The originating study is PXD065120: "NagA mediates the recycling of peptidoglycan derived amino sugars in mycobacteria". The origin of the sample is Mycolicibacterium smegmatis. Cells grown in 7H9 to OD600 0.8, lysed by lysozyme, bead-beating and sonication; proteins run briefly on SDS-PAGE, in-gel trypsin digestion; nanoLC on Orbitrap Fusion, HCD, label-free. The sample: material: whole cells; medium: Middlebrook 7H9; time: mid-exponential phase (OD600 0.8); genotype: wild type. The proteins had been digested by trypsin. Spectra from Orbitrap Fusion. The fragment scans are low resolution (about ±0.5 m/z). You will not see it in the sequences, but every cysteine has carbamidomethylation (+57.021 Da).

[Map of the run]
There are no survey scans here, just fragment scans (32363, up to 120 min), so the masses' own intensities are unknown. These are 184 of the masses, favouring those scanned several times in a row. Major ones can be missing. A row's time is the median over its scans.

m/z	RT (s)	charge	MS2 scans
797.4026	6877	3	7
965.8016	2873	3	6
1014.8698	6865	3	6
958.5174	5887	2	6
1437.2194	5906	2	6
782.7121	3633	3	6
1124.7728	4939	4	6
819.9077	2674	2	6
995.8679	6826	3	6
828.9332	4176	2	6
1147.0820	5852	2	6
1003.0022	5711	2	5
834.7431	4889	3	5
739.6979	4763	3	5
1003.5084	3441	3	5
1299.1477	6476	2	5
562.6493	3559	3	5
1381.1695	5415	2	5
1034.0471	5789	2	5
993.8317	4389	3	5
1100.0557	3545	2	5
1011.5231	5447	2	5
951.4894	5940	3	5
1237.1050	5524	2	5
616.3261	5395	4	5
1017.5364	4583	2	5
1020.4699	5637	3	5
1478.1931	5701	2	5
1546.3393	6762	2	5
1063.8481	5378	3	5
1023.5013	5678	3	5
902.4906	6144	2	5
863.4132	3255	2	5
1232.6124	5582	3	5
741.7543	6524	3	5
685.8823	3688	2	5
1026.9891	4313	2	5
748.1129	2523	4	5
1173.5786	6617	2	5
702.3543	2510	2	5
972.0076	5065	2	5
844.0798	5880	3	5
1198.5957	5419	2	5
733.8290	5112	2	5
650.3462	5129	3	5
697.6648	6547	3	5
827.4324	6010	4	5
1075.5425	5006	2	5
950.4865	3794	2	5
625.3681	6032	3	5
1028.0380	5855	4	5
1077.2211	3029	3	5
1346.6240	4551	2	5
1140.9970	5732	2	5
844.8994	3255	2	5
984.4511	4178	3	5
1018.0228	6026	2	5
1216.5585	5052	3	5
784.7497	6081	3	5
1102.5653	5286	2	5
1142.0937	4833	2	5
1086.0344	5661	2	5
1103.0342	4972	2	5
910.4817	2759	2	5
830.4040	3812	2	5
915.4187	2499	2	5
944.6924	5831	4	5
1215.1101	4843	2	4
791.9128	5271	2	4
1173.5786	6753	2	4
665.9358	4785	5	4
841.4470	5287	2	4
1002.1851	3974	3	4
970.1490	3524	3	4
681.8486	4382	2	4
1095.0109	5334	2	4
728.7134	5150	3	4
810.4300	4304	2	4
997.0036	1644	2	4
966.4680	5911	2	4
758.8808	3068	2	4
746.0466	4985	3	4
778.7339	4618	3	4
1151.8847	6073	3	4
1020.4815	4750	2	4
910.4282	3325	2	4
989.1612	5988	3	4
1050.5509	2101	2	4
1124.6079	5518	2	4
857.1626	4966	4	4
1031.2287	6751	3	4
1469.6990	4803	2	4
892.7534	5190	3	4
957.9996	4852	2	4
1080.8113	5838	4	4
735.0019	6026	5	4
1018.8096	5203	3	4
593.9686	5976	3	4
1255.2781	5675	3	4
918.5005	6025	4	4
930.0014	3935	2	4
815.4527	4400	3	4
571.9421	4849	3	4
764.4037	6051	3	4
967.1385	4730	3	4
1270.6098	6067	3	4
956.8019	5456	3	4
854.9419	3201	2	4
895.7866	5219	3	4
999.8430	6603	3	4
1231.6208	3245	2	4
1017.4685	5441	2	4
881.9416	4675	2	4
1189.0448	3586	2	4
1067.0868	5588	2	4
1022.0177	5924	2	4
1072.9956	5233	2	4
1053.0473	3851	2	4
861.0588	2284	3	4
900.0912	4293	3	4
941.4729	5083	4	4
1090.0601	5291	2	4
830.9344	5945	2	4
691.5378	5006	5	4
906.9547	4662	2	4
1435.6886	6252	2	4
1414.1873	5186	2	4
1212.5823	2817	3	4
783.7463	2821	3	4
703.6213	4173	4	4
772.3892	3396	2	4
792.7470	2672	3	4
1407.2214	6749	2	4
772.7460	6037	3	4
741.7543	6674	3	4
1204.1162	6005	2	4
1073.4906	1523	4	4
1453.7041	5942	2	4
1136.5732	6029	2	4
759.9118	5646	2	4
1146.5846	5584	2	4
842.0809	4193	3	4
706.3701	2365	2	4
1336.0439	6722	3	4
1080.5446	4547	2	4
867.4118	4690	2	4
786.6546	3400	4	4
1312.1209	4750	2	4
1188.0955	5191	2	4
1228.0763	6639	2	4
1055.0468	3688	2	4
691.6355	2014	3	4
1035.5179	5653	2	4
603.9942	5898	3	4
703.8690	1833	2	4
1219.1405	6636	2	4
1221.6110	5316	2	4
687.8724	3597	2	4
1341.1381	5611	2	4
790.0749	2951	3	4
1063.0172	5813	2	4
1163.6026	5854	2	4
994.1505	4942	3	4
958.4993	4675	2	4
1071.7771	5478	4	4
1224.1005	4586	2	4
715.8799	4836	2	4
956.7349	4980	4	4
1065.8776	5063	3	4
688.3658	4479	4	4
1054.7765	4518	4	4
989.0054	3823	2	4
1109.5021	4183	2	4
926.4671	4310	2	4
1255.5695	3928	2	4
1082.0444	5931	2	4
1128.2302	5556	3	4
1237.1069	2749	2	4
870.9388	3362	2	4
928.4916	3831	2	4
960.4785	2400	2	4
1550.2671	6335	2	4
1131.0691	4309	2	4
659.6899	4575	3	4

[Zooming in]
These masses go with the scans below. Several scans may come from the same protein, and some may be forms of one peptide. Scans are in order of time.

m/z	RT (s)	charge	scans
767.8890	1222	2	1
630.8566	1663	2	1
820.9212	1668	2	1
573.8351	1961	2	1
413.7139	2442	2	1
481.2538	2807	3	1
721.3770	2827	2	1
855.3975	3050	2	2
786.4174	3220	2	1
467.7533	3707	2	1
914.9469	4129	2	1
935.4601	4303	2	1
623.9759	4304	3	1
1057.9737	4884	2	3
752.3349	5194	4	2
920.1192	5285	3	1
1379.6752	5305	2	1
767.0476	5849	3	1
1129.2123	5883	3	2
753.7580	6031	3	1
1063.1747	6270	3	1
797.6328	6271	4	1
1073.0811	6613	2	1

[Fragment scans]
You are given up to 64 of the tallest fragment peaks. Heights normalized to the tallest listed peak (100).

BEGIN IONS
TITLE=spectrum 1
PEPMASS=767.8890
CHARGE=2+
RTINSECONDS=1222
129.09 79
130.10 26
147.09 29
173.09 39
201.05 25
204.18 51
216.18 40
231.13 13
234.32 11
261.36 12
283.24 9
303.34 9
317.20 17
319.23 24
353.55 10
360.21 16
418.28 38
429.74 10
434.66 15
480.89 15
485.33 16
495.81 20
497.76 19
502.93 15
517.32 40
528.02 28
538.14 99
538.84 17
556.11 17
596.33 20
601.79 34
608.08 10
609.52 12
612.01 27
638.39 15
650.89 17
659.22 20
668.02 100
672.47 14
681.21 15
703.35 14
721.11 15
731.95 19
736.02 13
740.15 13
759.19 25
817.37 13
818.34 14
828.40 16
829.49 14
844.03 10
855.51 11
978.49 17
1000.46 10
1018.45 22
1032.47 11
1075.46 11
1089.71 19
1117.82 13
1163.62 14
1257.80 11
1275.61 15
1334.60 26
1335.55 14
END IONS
Assigned peaks:
147.09: y1 +K
204.18: y2 +G
319.23: y3 +D
418.28: y4 +V
517.32: y5 +V
817.37: y9
1032.47: y11 +SQ
1089.71: y12 +G
216.18: b2 +SK
317.20: b3 +T
1018.45: b11
129.09: y1-H2O
485.33: b5-H2O
1000.46: b11-H2O
759.19: precursor-H2O^2
Peptide call: SKTEGSQGSGVVVDGK
Probability: 0.99
Also possible: none close
From: Trypsin (MSMEG_5070, A0R2D2)

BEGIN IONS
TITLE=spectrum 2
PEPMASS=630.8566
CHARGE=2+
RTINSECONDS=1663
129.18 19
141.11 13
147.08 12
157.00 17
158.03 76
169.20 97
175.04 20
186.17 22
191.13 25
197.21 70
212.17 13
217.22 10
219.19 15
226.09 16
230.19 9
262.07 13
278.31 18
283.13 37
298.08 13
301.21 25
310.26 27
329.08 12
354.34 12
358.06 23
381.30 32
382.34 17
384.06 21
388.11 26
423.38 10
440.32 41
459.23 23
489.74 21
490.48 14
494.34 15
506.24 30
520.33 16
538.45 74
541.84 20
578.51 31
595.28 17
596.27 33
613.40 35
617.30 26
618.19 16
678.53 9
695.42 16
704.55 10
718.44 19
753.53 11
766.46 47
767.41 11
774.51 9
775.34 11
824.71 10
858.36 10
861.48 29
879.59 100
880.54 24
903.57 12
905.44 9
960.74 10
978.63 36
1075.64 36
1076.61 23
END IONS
Assigned peaks:
147.08: y1 +K
301.21: y3 +PG
459.23: y5 +TG
596.27: y6 +H
695.42: y7 +V
766.46: y8 +A
879.59: y9 +L
440.32: y9^2
978.63: y10 +V
1075.64: y11 +P
538.45: y11^2
283.13: b3 +NAP
903.57: b9
129.18: y1-H2O
861.48: y9-H2O
158.03: a2
774.51: a8
186.17: b2 or y2-H2O
767.41: y8 iso1
880.54: y9 iso1
1076.61: y11 iso1
Peptide call: NAPVLAVHTGPGK
Probability: 0.99
Also possible: none close
From: Cob(I)alamin adenosyltransferase (cobO, A0QVL5)

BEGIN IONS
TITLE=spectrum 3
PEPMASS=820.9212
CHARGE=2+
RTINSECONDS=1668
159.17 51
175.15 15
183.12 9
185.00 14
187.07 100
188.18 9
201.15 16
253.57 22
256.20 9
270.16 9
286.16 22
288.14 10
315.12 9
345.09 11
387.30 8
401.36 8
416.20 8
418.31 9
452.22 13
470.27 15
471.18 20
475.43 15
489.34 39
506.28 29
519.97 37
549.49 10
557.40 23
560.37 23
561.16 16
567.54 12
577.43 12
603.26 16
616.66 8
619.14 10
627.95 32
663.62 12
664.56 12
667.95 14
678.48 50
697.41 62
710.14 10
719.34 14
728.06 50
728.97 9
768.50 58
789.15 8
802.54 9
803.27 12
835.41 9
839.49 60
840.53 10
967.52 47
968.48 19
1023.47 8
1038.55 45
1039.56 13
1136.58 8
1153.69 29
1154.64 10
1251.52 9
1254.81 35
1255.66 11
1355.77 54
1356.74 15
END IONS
Assigned peaks:
175.15: y1 +R
418.31: y4 +GVS
489.34: y5 +A
560.37: y6 +A
697.41: y7 +H
768.50: y8 +A
839.49: y9 +A
967.52: y10 +Q
1038.55: y11 +A
519.97: y11^2
1153.69: y12 +D
1254.81: y13 +T
627.95: y13^2
1355.77: y14 +T
678.48: y14^2
728.06: y15^2 +V
187.07: b2 +SV
286.16: b3 +V
387.30: b4 +T
603.26: b6 +TD
802.54: b8 +AQ
401.36: y4-NH3
1136.58: y12-NH3
470.27: b5-H2O
159.17: a2
840.53: y9 iso1
968.48: y10 iso1
1039.56: y11 iso1
1154.64: y12 iso1
1255.66: y13 iso1
1356.74: y14 iso1
Peptide call: SVVTTDAQAAHAAGVSR
Probability: 0.99
Also possible: none close
From: Delta(24)-sterol reductase (MSMEG_6283, A0R5R4)

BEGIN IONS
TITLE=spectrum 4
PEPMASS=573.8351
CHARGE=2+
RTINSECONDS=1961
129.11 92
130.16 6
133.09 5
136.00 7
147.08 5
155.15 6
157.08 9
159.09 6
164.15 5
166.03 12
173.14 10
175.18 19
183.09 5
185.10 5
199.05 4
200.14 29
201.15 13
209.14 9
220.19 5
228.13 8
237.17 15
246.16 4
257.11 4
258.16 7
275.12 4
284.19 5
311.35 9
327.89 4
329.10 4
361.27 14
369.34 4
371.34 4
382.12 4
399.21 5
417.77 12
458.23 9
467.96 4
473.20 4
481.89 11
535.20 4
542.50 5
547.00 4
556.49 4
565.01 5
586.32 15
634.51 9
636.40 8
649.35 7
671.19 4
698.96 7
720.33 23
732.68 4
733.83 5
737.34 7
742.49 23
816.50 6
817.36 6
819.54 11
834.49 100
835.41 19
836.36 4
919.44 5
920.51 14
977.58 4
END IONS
Assigned peaks:
175.18: y1 +R
636.40: y5
737.34: y6 +T
834.49: y7 +P
417.77: y7^2
481.89: y8^2 +K
185.10: b2 +LA
720.33: y6-NH3
816.50: y7-H2O
157.08: a2 or y1-H2O
835.41: y7 iso1
Peptide call: LAKPTSNLFR
Probability: 0.99
Also possible: none close
From: Delta(24)-sterol reductase (MSMEG_6283, A0R5R4)

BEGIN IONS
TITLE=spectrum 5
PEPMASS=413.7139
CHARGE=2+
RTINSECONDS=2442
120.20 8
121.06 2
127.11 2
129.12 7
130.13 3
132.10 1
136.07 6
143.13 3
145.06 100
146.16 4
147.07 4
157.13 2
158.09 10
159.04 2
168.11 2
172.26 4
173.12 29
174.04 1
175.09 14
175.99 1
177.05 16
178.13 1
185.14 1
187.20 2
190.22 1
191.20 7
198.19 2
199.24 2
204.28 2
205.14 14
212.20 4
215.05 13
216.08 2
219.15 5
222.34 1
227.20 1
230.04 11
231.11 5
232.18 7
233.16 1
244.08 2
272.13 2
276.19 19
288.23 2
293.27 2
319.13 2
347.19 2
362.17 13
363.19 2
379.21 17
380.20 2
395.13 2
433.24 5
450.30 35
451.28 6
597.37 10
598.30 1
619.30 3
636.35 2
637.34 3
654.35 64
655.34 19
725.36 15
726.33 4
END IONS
Assigned peaks:
175.09: y1 +R
232.18: y2 +G
379.21: y3 +F
450.30: y4 +A
597.37: y5 +F
654.35: y6 +G
725.36: y7 +A
173.12: b2 +TA
230.04: b3 +G
158.09: y1-NH3
215.05: y2-NH3
362.17: y3-NH3
433.24: y4-NH3
637.34: y6-NH3
212.20: b3-H2O
145.06: a2
120.20: imm(F)
380.20: y3 iso1
451.28: y4 iso1
598.30: y5 iso1
655.34: y6 iso1
726.33: y7 iso1
Peptide call: TAGFAFGR
Probability: 0.99
Also possible: none close
From: Catalase-peroxidase 1 (katG1, A0R609)

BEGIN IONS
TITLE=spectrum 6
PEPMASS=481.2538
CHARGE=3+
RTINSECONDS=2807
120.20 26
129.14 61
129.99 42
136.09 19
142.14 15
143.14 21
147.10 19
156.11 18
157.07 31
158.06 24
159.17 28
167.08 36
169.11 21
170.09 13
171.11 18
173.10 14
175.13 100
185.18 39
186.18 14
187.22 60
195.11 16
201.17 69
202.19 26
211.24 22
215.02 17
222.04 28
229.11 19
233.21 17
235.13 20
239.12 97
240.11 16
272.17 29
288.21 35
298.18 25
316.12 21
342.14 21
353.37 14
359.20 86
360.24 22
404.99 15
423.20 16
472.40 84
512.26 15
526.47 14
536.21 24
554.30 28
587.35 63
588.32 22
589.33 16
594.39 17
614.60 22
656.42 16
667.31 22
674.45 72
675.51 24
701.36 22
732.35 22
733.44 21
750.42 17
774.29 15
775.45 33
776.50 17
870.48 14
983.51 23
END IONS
Assigned peaks:
175.13: y1 +R
288.21: y2 +L
359.20: y3 +A
472.40: y4 +L
587.35: y5 +D
674.45: y6 +S
775.45: y7 +T
239.12: b2 +TH
120.20: b2^2
423.20: b4 +PS
667.31: b6 +ML
157.07: y1-H2O
656.42: y6-H2O
536.21: b5-H2O
750.42: b7-H2O
360.24: y3 iso1
588.32: y5 iso1
675.51: y6 iso1
776.50: y7 iso1
Peptide call: THPSMLTSDLALR
Probability: 0.99
Also possible: none close
From: Catalase-peroxidase 1 (katG1, A0R609)

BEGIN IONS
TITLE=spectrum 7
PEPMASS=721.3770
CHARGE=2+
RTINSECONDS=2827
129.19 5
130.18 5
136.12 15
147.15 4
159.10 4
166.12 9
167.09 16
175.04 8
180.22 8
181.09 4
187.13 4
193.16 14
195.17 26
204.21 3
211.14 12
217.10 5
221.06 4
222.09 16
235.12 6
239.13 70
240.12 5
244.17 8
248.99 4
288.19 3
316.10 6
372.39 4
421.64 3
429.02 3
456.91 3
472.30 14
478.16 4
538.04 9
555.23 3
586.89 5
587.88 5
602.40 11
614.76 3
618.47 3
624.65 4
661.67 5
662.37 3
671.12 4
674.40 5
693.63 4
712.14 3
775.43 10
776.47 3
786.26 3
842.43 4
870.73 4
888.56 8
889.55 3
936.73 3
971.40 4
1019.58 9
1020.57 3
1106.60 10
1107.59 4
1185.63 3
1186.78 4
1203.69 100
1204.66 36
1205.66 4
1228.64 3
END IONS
Same neutral mass as scan 6, at another charge and at about the same time. The peaks in common include that scan's b2, y1, y2, y4, y6 and y7.
Assigned peaks:
175.04: y1 +R
288.19: y2 +L
472.30: y4 +LA
674.40: y6 +SD
775.43: y7 +T
888.56: y8 +L
1019.58: y9 +M
1106.60: y10 +S
1203.69: y11 +P
602.40: y11^2
239.13: b2 +TH
1185.63: y11-H2O
221.06: b2-H2O
222.09: b2-NH3
211.14: a2
776.47: y7 iso1
889.55: y8 iso1
1020.57: y9 iso1
1107.59: y10 iso1
1204.66: y11 iso1
Peptide call: THPSMLTSDLALR
Probability: 0.99
Also possible: none close
From: Catalase-peroxidase 1 (katG1, A0R609)

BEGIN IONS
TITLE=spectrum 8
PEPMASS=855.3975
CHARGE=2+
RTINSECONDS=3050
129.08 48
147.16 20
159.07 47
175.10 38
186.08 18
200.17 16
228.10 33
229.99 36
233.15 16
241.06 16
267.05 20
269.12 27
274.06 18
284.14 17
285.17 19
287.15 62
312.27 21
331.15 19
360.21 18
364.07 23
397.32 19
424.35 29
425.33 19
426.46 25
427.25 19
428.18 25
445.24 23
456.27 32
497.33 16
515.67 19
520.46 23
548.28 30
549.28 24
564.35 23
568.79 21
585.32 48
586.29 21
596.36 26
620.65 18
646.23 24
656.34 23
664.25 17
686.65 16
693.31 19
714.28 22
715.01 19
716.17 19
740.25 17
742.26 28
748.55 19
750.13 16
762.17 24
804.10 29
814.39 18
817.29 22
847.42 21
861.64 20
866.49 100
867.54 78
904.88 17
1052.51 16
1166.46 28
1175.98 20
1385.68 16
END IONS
Assigned peaks:
147.16: y1 +K
585.32: y5
656.34: y6 +A
866.49: y8 +PL
1052.51: y10 +SV
229.99: b2 +DN
287.15: b3 +G
129.08: y1-H2O
186.08: y2-H2O
269.12: b3-H2O
456.27: b4-NH3
445.24: a4
159.07: imm(W)
586.29: y5 iso1
Peptide call: DNGWANSVPLAHEDGK
Probability: 0.99
Also possible: none close
From: Catalase-peroxidase 1 (katG1, A0R609)

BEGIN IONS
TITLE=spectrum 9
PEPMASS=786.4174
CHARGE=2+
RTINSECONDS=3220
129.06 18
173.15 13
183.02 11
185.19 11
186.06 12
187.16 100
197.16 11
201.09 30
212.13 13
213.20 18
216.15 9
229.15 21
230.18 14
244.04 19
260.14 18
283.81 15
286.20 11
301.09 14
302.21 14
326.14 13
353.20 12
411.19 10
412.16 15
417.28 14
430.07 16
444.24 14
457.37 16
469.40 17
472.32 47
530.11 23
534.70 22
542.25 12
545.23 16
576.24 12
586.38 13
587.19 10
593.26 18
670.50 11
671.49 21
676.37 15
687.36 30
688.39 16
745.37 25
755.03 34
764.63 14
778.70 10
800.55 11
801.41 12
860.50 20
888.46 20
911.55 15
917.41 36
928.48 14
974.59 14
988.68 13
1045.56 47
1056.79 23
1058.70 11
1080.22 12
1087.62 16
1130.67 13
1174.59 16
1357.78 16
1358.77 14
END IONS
Assigned peaks:
260.14: y2 +LK
472.32: y4 +PD
586.38: y5 +N
687.36: y6 +T
800.55: y7 +I
928.48: y8 +Q
1357.78: y12
302.21: b3 +TIS
417.28: b4 +D
129.06: y1-H2O
911.55: y8-NH3
197.16: b2-H2O
187.16: a2
688.39: y6 iso1
1358.77: y12 iso1
Peptide call: TISDVQQITNPDLK
Probability: 0.99
Also possible: none close
From: Soj/para-related protein (MSMEI_1886, I7FHW4)

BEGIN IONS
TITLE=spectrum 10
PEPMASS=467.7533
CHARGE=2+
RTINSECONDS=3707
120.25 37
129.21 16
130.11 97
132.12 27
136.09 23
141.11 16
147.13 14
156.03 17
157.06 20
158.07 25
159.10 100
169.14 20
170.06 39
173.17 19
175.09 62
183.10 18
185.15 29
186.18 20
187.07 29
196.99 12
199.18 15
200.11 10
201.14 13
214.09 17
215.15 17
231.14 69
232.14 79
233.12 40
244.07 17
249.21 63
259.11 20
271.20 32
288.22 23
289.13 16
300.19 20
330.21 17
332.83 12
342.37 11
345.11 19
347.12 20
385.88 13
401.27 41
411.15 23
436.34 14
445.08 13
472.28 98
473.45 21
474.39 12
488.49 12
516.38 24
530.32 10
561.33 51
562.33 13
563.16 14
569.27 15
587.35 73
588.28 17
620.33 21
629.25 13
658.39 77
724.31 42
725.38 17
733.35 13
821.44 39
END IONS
Assigned peaks:
175.09: y1 +R
288.22: y2 +L
401.27: y3 +L
472.28: y4 +A
587.35: y5 +D
658.39: y6 +A
157.06: y1-H2O
158.07: y1-NH3
259.11: b2-H2O
445.08: b4-H2O
629.25: b6-H2O
249.21: a2
120.25: imm(F)
473.45: y4 iso1
588.28: y5 iso1
Peptide call: EFADALLR
Probability: 0.99
Also possible: none close
From: Soj/para-related protein (MSMEI_1886, I7FHW4)

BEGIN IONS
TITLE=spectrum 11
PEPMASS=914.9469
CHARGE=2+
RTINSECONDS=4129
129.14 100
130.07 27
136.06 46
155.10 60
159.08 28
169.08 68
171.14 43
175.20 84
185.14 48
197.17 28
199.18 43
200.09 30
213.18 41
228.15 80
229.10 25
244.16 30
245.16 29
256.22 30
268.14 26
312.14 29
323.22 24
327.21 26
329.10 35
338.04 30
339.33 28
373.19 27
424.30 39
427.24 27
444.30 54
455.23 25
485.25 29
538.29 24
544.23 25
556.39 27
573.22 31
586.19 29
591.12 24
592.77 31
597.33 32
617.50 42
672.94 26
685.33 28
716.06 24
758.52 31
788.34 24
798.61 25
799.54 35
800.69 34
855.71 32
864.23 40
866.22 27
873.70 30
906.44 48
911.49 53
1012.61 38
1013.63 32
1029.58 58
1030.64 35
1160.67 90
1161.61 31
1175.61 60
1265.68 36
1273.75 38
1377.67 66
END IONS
Assigned peaks:
175.20: y1 +R
485.25: y3 +FY
911.49: y7
1012.61: y8 +T
1175.61: y9 +Y
1377.67: y11 +SD
199.18: b2 +TP
256.22: b3 +G
171.14: a2
228.15: a3
424.30: a5
136.06: imm(Y)
Peptide call: TPGPVSDYTGQQIFYR
Probability: 0.99
Also possible: none close
From: Delta(24)-sterol reductase (MSMEG_6283, A0R5R4)

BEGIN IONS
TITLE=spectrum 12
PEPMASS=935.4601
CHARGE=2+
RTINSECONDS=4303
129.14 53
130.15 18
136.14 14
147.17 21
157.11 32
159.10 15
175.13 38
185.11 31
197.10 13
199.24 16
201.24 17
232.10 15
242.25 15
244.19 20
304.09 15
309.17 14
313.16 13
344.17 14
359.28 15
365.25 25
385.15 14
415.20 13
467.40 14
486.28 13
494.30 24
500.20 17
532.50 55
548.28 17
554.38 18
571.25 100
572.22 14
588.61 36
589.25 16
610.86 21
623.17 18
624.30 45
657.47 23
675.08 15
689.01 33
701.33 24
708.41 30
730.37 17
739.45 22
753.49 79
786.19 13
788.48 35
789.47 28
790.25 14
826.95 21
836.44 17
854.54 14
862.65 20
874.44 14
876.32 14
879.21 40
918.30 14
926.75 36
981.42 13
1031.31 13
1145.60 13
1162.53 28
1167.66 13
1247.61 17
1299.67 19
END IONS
Assigned peaks:
147.17: y1 +K
365.25: y3 +FA
494.30: y4 +E
1162.53: y10
1299.67: y11 +H
571.25: b4
708.41: b5 +H
532.50: b8^2 +PEE
1247.61: b10 +LA
624.30: b10^2
689.01: b11^2 +E
753.49: b12^2 +E
826.95: b13^2 +F
201.24: y2-NH3
1145.60: y10-NH3
554.38: b4-NH3
788.48: b6-NH3
129.14: a1 or y1-H2O
926.75: precursor-H2O^2
159.10: imm(W)
572.22: b4 iso1
Peptide call: RWLDHPEELAEEFAK
Probability: 0.99
Also possible: none close
From: Catalase-peroxidase 1 (katG1, A0R609)

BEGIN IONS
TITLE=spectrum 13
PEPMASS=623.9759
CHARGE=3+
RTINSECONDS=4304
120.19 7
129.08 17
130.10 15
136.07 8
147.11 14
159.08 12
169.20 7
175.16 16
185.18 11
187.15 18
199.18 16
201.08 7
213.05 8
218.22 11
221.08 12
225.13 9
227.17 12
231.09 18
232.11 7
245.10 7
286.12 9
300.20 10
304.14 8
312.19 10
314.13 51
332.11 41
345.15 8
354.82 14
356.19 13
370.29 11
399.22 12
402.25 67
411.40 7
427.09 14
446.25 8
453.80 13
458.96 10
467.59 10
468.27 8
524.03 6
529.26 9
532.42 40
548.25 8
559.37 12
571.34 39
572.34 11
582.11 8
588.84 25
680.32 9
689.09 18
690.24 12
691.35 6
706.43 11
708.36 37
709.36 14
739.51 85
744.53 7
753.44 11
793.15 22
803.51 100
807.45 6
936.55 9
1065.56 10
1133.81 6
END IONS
The same neutral mass as scan 12, at another charge and at about the same time. The peaks in common include that scan's b4, b5, b8^2, b11^2, b12^2 and y1.
Assigned peaks:
147.11: y1 +K
218.22: y2 +A
807.45: y7
936.55: y8 +E
1065.56: y9 +E
582.11: y10^2 +P
571.34: b4
286.12: b4^2
708.36: b5 +H
354.82: b5^2
467.59: b7^2 +PE
532.42: b8^2 +E
588.84: b9^2 +L
689.09: b11^2 +AE
753.44: b12^2 +E
201.08: y2-NH3
458.96: b7-H2O^2
744.53: b12-H2O^2
129.08: a1 or y1-H2O
312.19: y5^2 or b7^3
120.19: imm(F)
159.08: imm(W)
572.34: b4 iso1
709.36: b5 iso1
Peptide call: RWLDHPEELAEEFAK
Probability: 0.99
Also possible: none close
From: Catalase-peroxidase 1 (katG1, A0R609)

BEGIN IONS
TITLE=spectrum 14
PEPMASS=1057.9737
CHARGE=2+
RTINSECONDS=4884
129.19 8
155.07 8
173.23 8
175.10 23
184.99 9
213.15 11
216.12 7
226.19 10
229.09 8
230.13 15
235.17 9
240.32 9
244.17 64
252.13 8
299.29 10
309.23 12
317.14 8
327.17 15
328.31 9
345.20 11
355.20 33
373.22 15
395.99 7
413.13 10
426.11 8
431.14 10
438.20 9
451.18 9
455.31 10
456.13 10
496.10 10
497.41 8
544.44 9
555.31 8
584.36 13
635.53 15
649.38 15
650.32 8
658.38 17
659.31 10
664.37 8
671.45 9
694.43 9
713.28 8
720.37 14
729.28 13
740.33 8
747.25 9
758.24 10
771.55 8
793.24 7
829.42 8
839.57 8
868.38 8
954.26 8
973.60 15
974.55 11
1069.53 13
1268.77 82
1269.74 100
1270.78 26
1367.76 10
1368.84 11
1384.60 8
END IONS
Assigned peaks:
244.17: y2 +PK
373.22: y3 +E
649.38: y5 +YL
720.37: y6 +A
1069.53: y9 +DSF
1384.60: y12 +TDV
173.23: b2 +GD
345.20: b4 +AT
129.19: y1-H2O
355.20: y3-H2O
155.07: b2-H2O
327.17: b4-H2O
455.31: b5-H2O
456.13: b5-NH3
713.28: b7-H2O
216.12: a3
317.14: a4
226.19: y2-H2O or b3-H2O
650.32: y5 iso1
Peptide call: GDATQEETDVDSFAYLEPK
Probability: 0.99
Also possible: none close
From: Catalase-peroxidase 1 (katG1, A0R609)

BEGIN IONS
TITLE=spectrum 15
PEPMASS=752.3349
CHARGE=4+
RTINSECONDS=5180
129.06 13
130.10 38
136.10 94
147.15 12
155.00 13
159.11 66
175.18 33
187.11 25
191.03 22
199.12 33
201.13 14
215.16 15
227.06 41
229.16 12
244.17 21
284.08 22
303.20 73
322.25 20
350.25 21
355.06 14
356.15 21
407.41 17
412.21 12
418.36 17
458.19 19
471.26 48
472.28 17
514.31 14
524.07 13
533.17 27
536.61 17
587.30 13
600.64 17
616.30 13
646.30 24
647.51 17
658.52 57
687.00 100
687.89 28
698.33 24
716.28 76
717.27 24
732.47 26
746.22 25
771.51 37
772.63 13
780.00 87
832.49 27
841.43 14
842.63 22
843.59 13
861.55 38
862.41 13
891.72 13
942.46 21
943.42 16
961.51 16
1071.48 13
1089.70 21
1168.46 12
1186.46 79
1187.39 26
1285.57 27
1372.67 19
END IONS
Assigned peaks:
175.18: y1 +R
303.20: y2 +K
418.36: y3 +D
533.17: y4 +D
646.30: y5 +L
832.49: y6 +W
961.51: y7 +E
658.52: y10^2 +PEQ
1372.67: y11 +G
687.00: y11^2
780.00: y12^2 +W
861.55: y13^2 +Y
201.13: b3^2 +EDR
587.30: b4 +W
716.28: b5 +E
407.41: b6^2 +P
942.46: b7 +E
1071.48: b8 +E
1186.46: b9 +D
1285.57: b10 +V
227.06: b2-H2O
698.33: b5-H2O
1168.46: b9-H2O
136.10: imm(Y)
159.11: imm(W)
717.27: b5 iso1
1187.39: b9 iso1
Peptide call: EDRWEPEEDVYWGPEQEWLDDKR
Probability: 0.99
Also possible: none close
From: Catalase-peroxidase 1 (katG1, A0R609)

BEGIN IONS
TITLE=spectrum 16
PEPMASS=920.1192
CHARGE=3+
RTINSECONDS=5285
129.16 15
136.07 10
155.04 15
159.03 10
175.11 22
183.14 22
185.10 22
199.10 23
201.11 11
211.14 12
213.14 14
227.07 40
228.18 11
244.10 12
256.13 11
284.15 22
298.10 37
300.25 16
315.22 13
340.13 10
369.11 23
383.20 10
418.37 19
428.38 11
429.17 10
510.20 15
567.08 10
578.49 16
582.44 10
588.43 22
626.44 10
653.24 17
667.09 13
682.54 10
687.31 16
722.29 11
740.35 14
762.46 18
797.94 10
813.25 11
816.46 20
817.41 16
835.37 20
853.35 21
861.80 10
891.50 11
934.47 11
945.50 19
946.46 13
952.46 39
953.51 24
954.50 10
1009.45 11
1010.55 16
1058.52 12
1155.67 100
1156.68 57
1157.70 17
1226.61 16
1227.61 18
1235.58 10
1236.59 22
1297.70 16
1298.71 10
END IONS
Assigned peaks:
175.11: y1 +R
588.43: y5
687.31: y6 +V
816.46: y7 +E
945.50: y8 +E
1058.52: y9 +L
1155.67: y10 +P
578.49: y10^2
1226.61: y11 +A
1297.70: y12 +A
762.46: y14^2 +PE
653.24: b7
740.35: b8 +S
853.35: b9 +L
952.46: b10 +V
1009.45: b11 +G
1235.58: b13 +PE
667.09: b14^2 +P
835.37: b9-H2O
934.47: b10-H2O
211.14: a2
418.37: y3 or b9-H2O^2
722.29: b8-H2O or b15-H2O^2
159.03: imm(W)
946.46: y8 iso1
1156.68: y10 iso1
1298.71: y12 iso1
Peptide call: THGNGDASLVGPEPEAAPLEEVGLGWR
Probability: 0.99
Also possible: none close
From: Catalase-peroxidase 1 (katG1, A0R609)

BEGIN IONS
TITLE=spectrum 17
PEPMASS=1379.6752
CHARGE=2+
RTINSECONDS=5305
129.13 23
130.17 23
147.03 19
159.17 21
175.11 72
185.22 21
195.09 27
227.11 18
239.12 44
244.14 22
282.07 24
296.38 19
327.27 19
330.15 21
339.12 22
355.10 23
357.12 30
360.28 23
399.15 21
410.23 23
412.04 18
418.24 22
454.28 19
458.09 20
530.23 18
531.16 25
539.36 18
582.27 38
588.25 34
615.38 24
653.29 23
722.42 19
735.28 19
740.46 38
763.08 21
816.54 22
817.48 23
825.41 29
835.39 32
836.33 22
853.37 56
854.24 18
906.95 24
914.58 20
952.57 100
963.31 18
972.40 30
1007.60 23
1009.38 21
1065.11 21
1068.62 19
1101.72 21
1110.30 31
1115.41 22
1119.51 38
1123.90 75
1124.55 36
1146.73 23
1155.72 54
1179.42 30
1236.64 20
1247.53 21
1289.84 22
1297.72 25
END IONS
The same neutral mass as scan 16, at another charge and at about the same time. Recurring here: that scan's b9, b10, b11, y1, y5, y7, y10 and y12.
Assigned peaks:
175.11: y1 +R
418.24: y3 +GW
588.25: y5 +GL
816.54: y7 +EV
1155.72: y10 +PLE
1297.72: y12 +AA
1146.73: y22^2
239.12: b2 +TH
410.23: b4 +GN
582.27: b6 +GD
653.29: b7 +A
740.46: b8 +S
853.37: b9 +L
952.57: b10 +V
1009.38: b11 +G
835.39: b9-H2O
825.41: a9
159.17: imm(W)
854.24: b9 iso1
Peptide call: THGNGDASLVGPEPEAAPLEEVGLGWR
Probability: 0.99
Also possible: none close
From: Catalase-peroxidase 1 (katG1, A0R609)

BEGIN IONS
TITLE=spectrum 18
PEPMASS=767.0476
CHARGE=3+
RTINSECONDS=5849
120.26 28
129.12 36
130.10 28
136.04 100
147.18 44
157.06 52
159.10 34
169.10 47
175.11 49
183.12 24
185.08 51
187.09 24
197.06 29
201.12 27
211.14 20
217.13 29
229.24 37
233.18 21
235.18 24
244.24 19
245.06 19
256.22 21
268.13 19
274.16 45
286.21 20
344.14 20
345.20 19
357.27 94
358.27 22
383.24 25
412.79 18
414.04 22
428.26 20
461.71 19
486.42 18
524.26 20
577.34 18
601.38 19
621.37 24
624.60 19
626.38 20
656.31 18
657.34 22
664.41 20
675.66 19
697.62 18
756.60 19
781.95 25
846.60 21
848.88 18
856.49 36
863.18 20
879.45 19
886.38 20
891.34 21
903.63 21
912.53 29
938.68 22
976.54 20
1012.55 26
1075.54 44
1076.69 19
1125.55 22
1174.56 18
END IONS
Assigned peaks:
147.18: y1 +K
357.27: y3 +PL
621.37: y5 +TY
1012.55: y8 +DEF
1125.55: y9 +L
185.08: b2 +LA
256.22: b3 +A
383.24: b7^2
912.53: b8 +F
1075.54: b9 +Y
1174.56: b10 +V
129.12: y1-H2O
157.06: a2
120.26: imm(F)
136.04: imm(Y)
358.27: y3 iso1
1076.69: b9 iso1
Peptide call: LAAEQHDFYVLDEFTYPLK
Probability: 0.99
Also possible: none close
From: Cob(I)alamin adenosyltransferase (cobO, A0QVL5)

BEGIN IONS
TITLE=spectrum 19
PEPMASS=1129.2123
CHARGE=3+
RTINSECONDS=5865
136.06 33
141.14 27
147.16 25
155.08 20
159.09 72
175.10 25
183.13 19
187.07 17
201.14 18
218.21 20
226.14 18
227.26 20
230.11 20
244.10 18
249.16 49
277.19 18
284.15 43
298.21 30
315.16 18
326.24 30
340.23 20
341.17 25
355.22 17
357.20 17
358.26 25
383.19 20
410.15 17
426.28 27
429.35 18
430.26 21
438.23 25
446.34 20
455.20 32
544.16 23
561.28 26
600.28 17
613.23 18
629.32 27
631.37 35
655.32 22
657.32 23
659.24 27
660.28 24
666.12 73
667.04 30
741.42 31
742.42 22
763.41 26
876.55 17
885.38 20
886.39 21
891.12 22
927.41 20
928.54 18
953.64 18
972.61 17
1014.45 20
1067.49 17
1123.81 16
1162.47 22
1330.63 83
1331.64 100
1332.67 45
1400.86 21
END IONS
Assigned peaks:
147.16: y1 +K
218.21: y2 +A
446.34: y4 +EV
561.28: y5 +D
763.41: y7 +SD
876.55: y8 +L
1162.47: y11 +GND
1330.63: y13 +PA
666.12: y13^2
277.19: b2 +YL
201.14: y2-NH3
249.16: a2
631.37: a6
659.24: b6 or y6-NH3
136.06: imm(Y)
159.09: imm(W)
Peptide call: YLGPEVPKDTWLWQDNIPAGNDLSDDEVAK
Probability: 0.90
Also possible: none close
From: Catalase-peroxidase 1 (katG1, A0R609)

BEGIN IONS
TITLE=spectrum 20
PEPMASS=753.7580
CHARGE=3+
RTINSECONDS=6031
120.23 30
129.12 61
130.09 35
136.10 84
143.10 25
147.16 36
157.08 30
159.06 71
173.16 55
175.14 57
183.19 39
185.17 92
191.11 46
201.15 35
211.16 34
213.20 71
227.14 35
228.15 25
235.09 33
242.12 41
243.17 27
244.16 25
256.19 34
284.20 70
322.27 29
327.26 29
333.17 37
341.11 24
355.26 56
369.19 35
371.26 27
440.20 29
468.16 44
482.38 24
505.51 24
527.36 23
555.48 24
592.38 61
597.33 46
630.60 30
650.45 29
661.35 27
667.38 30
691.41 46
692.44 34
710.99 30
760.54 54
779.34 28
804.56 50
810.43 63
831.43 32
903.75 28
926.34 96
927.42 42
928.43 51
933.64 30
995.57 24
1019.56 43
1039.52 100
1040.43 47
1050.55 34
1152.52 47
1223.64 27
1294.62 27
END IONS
Assigned peaks:
147.16: y1 +K
333.17: y2 +W
505.51: y4 +TA
592.38: y5 +S
691.41: y6 +V
804.56: y7 +L
1019.56: y9 +SQ
667.38: y12^2 +LTV
242.12: b2 +LK
371.26: b3 +E
597.33: b5 +LI
928.43: b18^2
129.12: y1-H2O
650.45: b6-H2O
1223.64: b12-NH3
159.06: imm(W)
Peptide call: LKELIADSGLTVSQLVSTAWK
Probability: 0.99
Also possible: none close
From: Catalase-peroxidase 1 (katG1, A0R609)

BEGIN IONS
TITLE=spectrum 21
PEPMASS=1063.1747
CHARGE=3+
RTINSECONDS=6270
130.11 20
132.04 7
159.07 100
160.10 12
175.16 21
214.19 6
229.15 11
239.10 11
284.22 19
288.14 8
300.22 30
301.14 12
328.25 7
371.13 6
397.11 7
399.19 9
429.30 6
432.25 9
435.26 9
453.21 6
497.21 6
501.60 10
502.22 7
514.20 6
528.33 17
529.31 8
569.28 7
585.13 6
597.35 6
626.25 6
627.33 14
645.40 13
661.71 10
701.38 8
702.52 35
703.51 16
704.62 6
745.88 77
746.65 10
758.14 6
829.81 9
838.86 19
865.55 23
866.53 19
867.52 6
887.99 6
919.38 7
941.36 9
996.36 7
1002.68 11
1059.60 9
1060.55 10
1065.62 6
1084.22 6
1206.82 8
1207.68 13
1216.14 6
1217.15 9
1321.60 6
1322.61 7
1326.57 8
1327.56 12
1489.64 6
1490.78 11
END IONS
Assigned peaks:
175.16: y1 +R
288.14: y2 +I
435.26: y3 +F
645.40: y5 +PL
702.52: y6 +G
865.55: y7 +Y
1002.68: y8 +H
1059.60: y9 +G
838.86: y14^2
300.22: b3 +ADI
399.19: b4 +V
528.33: b5 +E
627.33: b6 +V
1326.57: b12
159.07: imm(W)
529.31: b5 iso1
703.51: y6 iso1
Peptide call: ADIVEVMHTSQDWWPADFGHYGPLFIR
Probability: 0.99
Also possible: none close
From: Catalase-peroxidase 1 (katG1, A0R609)

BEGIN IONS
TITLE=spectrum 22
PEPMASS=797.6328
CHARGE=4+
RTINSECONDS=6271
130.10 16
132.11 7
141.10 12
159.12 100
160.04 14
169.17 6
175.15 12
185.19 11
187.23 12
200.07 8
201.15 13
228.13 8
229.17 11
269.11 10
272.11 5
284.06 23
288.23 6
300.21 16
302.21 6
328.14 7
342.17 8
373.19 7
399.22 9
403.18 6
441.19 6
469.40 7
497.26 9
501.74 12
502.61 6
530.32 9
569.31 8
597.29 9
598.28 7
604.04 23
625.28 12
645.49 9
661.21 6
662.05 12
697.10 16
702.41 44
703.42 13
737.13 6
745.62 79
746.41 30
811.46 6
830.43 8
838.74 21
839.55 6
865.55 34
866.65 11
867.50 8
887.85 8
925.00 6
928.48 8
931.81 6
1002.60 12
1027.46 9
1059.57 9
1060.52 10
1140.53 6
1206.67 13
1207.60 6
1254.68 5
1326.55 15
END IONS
The same neutral mass as scan 21, at another charge and at about the same time. Recurring here: scan 21's y1, y2, y5, y6, y7, y8, y9 and y14^2.
Assigned peaks:
175.15: y1 +R
288.23: y2 +I
645.49: y5 +PLF
702.41: y6 +G
865.55: y7 +Y
1002.60: y8 +H
501.74: y8^2
1059.57: y9 +G
1206.67: y10 +F
604.04: y10^2
697.10: y12^2 +AD
745.62: y13^2 +P
497.26: y13^3
838.74: y14^2 +W
187.23: b2 +AD
300.21: b3 +I
399.22: b4 +V
1326.55: b12
169.17: b2-H2O
272.11: a3
530.32: y9^2 or y4-H2O
159.12: imm(W)
703.42: y6 iso1
866.65: y7 iso1
1207.60: y10 iso1
Peptide call: ADIVEVMHTSQDWWPADFGHYGPLFIR
Probability: 0.99
Also possible: none close
From: Catalase-peroxidase 1 (katG1, A0R609)

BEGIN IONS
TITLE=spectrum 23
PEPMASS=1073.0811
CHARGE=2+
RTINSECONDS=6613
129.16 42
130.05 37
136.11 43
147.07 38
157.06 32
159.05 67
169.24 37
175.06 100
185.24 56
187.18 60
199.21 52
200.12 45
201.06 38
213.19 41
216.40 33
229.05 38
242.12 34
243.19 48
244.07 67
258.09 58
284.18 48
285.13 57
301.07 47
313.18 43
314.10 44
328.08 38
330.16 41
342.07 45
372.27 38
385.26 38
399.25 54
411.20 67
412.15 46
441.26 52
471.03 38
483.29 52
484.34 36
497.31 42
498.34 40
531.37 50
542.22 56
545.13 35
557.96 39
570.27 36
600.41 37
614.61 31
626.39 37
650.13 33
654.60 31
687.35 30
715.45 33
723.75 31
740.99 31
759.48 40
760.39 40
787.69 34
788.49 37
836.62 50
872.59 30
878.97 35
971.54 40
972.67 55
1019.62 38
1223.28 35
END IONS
Assigned peaks:
147.07: y1 +K
531.37: y5
759.48: y8 +GGN
872.59: y9 +L
971.54: y10 +V
650.13: y13^2 +DLV
159.05: b2 +AS
542.22: b6
Peptide call: ASGINVSFADLVVLGGNVGVEK
Probability: 0.90
Also possible: none close
From: Catalase-peroxidase 1 (katG1, A0R609)

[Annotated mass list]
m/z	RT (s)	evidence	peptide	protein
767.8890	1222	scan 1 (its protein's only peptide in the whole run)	SKTEGSQGSGVVVDGK	Trypsin (A0R2D2) (rests on one peptide)
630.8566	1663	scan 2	NAPVLAVHTGPGK	cobO
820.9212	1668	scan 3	SVVTTDAQAAHAAGVSR	Delta(24)-sterol reductase (A0R5R4)
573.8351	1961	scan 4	LAKPTSNLFR	Delta(24)-sterol reductase (A0R5R4)
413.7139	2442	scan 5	TAGFAFGR	katG1
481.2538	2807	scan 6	THPSMLTSDLALR	katG1
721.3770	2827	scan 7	THPSMLTSDLALR	katG1
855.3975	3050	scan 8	DNGWANSVPLAHEDGK	katG1
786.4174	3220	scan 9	TISDVQQITNPDLK	Soj/para-related protein (I7FHW4)
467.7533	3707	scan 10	EFADALLR	Soj/para-related protein (I7FHW4)
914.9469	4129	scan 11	TPGPVSDYTGQQIFYR	Delta(24)-sterol reductase (A0R5R4)
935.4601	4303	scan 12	RWLDHPEELAEEFAK	katG1
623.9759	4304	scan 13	RWLDHPEELAEEFAK	katG1
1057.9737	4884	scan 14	GDATQEETDVDSFAYLEPK	katG1
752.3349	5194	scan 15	EDRWEPEEDVYWGPEQEWLDDKR	katG1
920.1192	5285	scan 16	THGNGDASLVGPEPEAAPLEEVGLGWR	katG1
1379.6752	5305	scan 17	THGNGDASLVGPEPEAAPLEEVGLGWR	katG1
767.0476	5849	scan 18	LAAEQHDFYVLDEFTYPLK	cobO
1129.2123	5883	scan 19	YLGPEVPKDTWLWQDNIPAGNDLSDDEVAK	katG1
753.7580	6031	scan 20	LKELIADSGLTVSQLVSTAWK	katG1
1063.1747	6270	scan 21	ADIVEVMHTSQDWWPADFGHYGPLFIR	katG1
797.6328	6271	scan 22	ADIVEVMHTSQDWWPADFGHYGPLFIR	katG1
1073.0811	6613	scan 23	ASGINVSFADLVVLGGNVGVEK	katG1

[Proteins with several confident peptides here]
- Scans 2 and 18: 2 peptides of Cob(I)alamin adenosyltransferase (cobO, A0QVL5). These scans cover residues 14-26 and 117-135 of its 197 residues.
- Scans 3, 4 and 11: 3 peptides of Delta(24)-sterol reductase (MSMEG_6283, A0R5R4). These scans cover residues 2-18, 34-43 and 232-247 of its 466 residues.
- Scans 5, 6, 7, 8, 12, 13, 14, 15, 16, 17, 19, 20, 21, 22 and 23: 11 peptides of Catalase-peroxidase 1 (katG1, A0R609). These scans cover residues 84-110, 186-216, 282-308, 364-392, 403-417, 433-483, 531-552 and 570-588 of its 739 residues.
- Scans 9 and 10: 2 peptides of Soj/para-related protein (MSMEI_1886, I7FHW4). These scans cover residues 167-180 and 246-253 of its 269 residues.